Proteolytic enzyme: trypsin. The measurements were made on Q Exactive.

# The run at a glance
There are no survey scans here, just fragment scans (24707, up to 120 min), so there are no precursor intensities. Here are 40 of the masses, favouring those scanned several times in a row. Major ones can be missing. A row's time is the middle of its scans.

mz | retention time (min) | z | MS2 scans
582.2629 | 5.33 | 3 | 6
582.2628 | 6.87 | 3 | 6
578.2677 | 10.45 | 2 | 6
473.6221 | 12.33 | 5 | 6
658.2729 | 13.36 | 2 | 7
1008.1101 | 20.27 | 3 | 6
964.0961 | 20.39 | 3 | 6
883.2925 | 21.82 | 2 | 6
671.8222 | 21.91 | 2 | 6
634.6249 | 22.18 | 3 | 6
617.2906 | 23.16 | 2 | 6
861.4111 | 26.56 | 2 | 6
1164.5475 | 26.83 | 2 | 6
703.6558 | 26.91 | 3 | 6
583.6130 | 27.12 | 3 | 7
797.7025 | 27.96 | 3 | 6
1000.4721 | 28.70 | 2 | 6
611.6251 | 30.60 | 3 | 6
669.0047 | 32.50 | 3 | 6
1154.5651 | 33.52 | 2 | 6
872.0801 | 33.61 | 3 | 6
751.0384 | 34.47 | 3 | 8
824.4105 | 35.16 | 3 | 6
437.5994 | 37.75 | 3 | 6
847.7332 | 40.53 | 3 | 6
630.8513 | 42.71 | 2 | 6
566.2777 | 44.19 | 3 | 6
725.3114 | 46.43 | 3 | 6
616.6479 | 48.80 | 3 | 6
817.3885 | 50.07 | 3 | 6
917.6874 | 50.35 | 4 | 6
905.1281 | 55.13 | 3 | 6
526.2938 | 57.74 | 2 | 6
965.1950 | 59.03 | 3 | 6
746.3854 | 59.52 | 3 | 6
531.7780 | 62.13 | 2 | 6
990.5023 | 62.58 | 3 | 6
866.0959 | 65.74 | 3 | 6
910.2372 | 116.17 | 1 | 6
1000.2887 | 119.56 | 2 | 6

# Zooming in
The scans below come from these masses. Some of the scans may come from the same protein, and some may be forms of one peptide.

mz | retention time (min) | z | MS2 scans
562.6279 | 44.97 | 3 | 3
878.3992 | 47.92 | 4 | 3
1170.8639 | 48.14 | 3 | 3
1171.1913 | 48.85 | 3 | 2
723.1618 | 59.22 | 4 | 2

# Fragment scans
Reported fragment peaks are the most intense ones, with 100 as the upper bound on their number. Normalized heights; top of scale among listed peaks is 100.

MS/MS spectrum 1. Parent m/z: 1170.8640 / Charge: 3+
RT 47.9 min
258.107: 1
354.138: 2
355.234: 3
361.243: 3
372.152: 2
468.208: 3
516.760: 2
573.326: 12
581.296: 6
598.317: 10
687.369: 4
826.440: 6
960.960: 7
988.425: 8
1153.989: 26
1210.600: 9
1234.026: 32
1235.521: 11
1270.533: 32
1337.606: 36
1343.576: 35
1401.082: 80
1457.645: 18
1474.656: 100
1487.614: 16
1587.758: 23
Peak annotations: y3 361.243 | y5 573.326 | y6 687.369 | y12 1337.606 | y13 1474.656 | y14 1587.758 | y22 2+ 1153.989 | y23 2+ 1234.026 | b3 355.234 | b5 598.317 | b7 826.440 | y13-NH3 1457.645 | b5-NH3 581.296 | internal QE 258.107 | internal QEN-H2O 354.138 | internal QEN 372.152
Matches: {"ILQENIDFAC(+57.02)GSGADC(+57.02)TAIHTNGAC(+57.02)FNPDTIK": 0.90}

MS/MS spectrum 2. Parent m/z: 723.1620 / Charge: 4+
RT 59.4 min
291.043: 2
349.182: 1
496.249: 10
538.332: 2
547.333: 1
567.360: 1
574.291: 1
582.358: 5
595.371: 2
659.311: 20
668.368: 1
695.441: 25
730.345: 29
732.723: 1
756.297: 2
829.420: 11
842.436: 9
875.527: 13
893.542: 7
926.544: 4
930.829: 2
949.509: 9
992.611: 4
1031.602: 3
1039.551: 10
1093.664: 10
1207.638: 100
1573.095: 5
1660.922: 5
Peak annotations: y3 349.182 | y4 496.249 | y5 659.311 | y6 730.345 | y7 829.420 | y9 1039.551 | y11 1207.638 | y12 2+ 668.368 | y15 2+ 842.436 | y17 2+ 949.509 | b6 582.358 | b7 695.441 | b9 893.542 | b10 992.611 | b11 1093.664 | b11 2+ 547.333 | b9-H2O 875.527 | b11-H2O 2+ 538.332
Matches: {"KPVASVLPTVTIANYKPAPLVAYFSSR": 0.99}

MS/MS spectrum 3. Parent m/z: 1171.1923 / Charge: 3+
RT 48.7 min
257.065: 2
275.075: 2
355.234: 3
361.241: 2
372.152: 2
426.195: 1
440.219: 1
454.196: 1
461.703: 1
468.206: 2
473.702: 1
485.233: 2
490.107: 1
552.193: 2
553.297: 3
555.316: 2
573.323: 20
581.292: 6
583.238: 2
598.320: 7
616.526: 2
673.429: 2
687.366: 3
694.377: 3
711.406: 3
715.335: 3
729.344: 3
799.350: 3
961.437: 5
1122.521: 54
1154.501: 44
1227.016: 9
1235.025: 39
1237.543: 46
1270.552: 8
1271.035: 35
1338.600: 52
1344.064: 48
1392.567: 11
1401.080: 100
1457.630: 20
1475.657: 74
Relative to scan 1, the neutral mass is about 0.98 Da heavier. Recurring here: that scan's b3, b5, y3, y5 and y6. Shifted by that mass, divided by the ion's charge: scan 1's y12 to 1338.600, y13 to 1475.657, y22 2+ to 1154.501.
Peak annotations: y3 361.241 | y5 573.323 | y6 687.366 | y10 1122.521 | y11 1237.543 | y12 1338.600 | y13 1475.657 | y22 2+ 1154.501 | y26 2+ 1401.080 | y27 2+ 1457.630 | b3 355.234 | b5 598.320 | b6 711.406 | y5-H2O 555.316 | y26-NH3 2+ 1392.567 | b5-NH3 581.292 | b6-NH3 694.377 | internal QEN 372.152 | internal LQEN 485.233
Matches: {"ILQENIDFAC(+57.02)GSGADC(+57.02)TAIHTN(+0.98)GAC(+57.02)FNPDTIK": 0.90}

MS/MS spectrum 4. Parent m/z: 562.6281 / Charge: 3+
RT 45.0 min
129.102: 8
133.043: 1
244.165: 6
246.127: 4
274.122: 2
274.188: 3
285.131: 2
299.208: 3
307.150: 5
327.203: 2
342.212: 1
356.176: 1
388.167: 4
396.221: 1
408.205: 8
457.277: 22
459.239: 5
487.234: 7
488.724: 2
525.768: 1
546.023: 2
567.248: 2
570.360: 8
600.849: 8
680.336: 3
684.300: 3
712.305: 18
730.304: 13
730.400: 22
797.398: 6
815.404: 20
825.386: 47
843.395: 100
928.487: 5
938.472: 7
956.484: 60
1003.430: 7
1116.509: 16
Peak annotations: y2 244.165 | y5 457.277 | y6 570.360 | y7 730.400 | b7 730.304 | b8 843.395 | b9 956.484 | b10 1116.509 | b7-H2O 712.305 | b8-H2O 825.386 | b9-H2O 938.472 | a8 815.404 | a9 928.487 | internal IC(+57.02)-CO 246.127 | internal IC(+57.02) 274.122 | internal IGGV 327.203 | internal GGVK 342.212 | internal C(+57.02)IGG 388.167 | imm(C(cam)) 133.043
Matches: {"LYGHDGSLIC(+57.02)IGGVKP": 0.90}

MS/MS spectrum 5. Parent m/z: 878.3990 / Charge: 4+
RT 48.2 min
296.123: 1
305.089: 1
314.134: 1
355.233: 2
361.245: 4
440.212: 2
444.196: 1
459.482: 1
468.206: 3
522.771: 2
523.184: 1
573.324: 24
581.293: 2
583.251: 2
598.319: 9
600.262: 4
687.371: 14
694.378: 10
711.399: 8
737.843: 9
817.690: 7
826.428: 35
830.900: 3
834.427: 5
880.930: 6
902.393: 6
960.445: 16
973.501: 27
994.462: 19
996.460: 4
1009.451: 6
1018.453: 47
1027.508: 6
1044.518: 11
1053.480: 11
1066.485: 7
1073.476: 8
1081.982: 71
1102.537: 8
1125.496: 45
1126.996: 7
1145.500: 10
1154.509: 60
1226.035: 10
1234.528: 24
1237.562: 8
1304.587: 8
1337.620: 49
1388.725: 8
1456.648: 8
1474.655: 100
The same neutral mass as scan 1, in a different charge state and at about the same time. The peaks in common include scan 1's b3, b5, b7, y3, y5, y6, y12 and y13.
Peak annotations: y3 361.245 | y5 573.324 | y6 687.371 | y7 834.427 | y8 994.462 | y12 1337.620 | y13 1474.655 | y13 2+ 737.843 | y17 2+ 960.445 | y19 2+ 1053.480 | y20 2+ 1081.982 | y21 2+ 1125.496 | b3 355.233 | b5 598.319 | b6 711.399 | b7 826.428 | b8 973.501 | b9 1044.518 | y13-H2O 1456.648 | y18-NH3 2+ 1009.451 | y20-NH3 2+ 1073.476 | y22-NH3 2+ 1145.500 | b5-NH3 581.293 | b6-NH3 694.378 | b9-NH3 1027.508 | internal PDT-H2O 296.123 | internal C(+57.02)GS 305.089 | internal PDT 314.134
Matches: {"ILQENIDFAC(+57.02)GSGADC(+57.02)TAIHTNGAC(+57.02)FNPDTIK": 0.99}

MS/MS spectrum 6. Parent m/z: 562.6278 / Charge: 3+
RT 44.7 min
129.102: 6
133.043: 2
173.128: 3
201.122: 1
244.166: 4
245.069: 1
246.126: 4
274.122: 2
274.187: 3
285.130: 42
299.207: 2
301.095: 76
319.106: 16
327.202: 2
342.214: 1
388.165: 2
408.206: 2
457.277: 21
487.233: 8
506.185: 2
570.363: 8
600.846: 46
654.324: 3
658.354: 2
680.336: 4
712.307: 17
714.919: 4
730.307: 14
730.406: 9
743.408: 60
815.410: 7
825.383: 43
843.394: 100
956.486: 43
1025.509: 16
The same precursor as scan 4 and at about the same time. The peaks in common include scan 4's b7, b8, b9, y2, y5 and y6.
Peak annotations: y2 244.166 | y5 457.277 | y6 570.363 | b7 730.307 | b8 843.394 | b9 956.486 | b7-H2O 712.307 | b8-H2O 825.383 | a8 815.410 | internal SL-CO 173.128 | internal SL 201.122 | internal IC(+57.02)-CO 246.126 | internal IC(+57.02) 274.122 | internal IGGV 327.202 | internal GGVK 342.214 | internal C(+57.02)IGG 388.165 | imm(C(cam)) 133.043
Matches: {"LYGHDGSLIC(+57.02)IGGVKP": 0.90}

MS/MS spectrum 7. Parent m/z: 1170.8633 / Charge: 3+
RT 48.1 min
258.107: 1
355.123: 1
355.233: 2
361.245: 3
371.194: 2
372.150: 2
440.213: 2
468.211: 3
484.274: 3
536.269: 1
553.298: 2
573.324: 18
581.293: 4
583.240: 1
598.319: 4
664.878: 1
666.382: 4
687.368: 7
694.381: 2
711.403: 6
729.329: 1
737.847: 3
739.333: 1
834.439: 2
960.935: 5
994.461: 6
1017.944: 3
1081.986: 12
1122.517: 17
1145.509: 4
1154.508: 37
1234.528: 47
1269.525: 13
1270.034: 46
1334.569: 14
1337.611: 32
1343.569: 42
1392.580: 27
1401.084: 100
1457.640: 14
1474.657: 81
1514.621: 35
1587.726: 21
The same neutral mass as scan 5, in a different charge state and at about the same time. The peaks in common include scan 5's y5, y6, y7, y8, y12, y13, y13 2+ and y20 2+.
Peak annotations: y3 361.245 | y5 573.324 | y6 687.368 | y7 834.439 | y8 994.461 | y10 1122.517 | y12 1337.611 | y13 1474.657 | y13 2+ 737.847 | y18 2+ 1017.944 | y20 2+ 1081.986 | y24 2+ 1269.525 | b3 355.233 | b4 484.274 | b5 598.319 | b6 711.403 | y13-NH3 1457.640 | y13-NH3 2+ 729.329 | y22-NH3 2+ 1145.509 | y25-NH3 2+ 1334.569 | b5-NH3 581.293 | b6-NH3 694.381 | internal LQE 371.194 | internal QEN 372.150
Matches: {"ILQENIDFAC(+57.02)GSGADC(+57.02)TAIHTNGAC(+57.02)FNPDTIK": 0.90}

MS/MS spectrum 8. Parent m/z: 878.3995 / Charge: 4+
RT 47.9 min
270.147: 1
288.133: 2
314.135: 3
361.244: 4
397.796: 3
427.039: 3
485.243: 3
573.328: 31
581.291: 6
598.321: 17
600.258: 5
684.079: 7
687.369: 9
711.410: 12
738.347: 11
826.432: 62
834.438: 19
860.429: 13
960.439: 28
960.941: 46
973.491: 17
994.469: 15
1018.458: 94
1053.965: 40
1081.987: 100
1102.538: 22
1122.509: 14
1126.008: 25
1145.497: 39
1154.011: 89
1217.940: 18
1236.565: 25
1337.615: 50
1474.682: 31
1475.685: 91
Same neutral mass as scan 7, in a different charge state and at about the same time. Shared peaks include scan 7's y5, y6, y7, y8, y10, y12, y13 and y20 2+.
Peak annotations: y3 361.244 | y5 573.328 | y6 687.369 | y7 834.438 | y8 994.469 | y10 1122.509 | y11 1236.565 | y12 1337.615 | y13 1474.682 | y17 2+ 960.439 | y20 2+ 1081.987 | y22 2+ 1154.011 | b5 598.321 | b6 711.410 | b7 826.432 | b8 973.491 | y22-NH3 2+ 1145.497 | b5-NH3 581.291 | internal PDT 314.135 | y17 2+ 13C 960.941
Matches: {"ILQENIDFAC(+57.02)GSGADC(+57.02)TAIHTNGAC(+57.02)FNPDTIK": 0.99}

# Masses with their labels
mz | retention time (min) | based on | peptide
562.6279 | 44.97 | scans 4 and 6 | LYGHDGSLIC(+57.02)IGGVKP
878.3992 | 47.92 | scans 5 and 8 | ILQENIDFAC(+57.02)GSGADC(+57.02)TAIHTNGAC(+57.02)FNPDTIK
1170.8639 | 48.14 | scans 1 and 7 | ILQENIDFAC(+57.02)GSGADC(+57.02)TAIHTNGAC(+57.02)FNPDTIK
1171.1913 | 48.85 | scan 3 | ILQENIDFAC(+57.02)GSGADC(+57.02)TAIHTN(+0.98)GAC(+57.02)FNPDTIK
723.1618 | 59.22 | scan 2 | KPVASVLPTVTIANYKPAPLVAYFSSR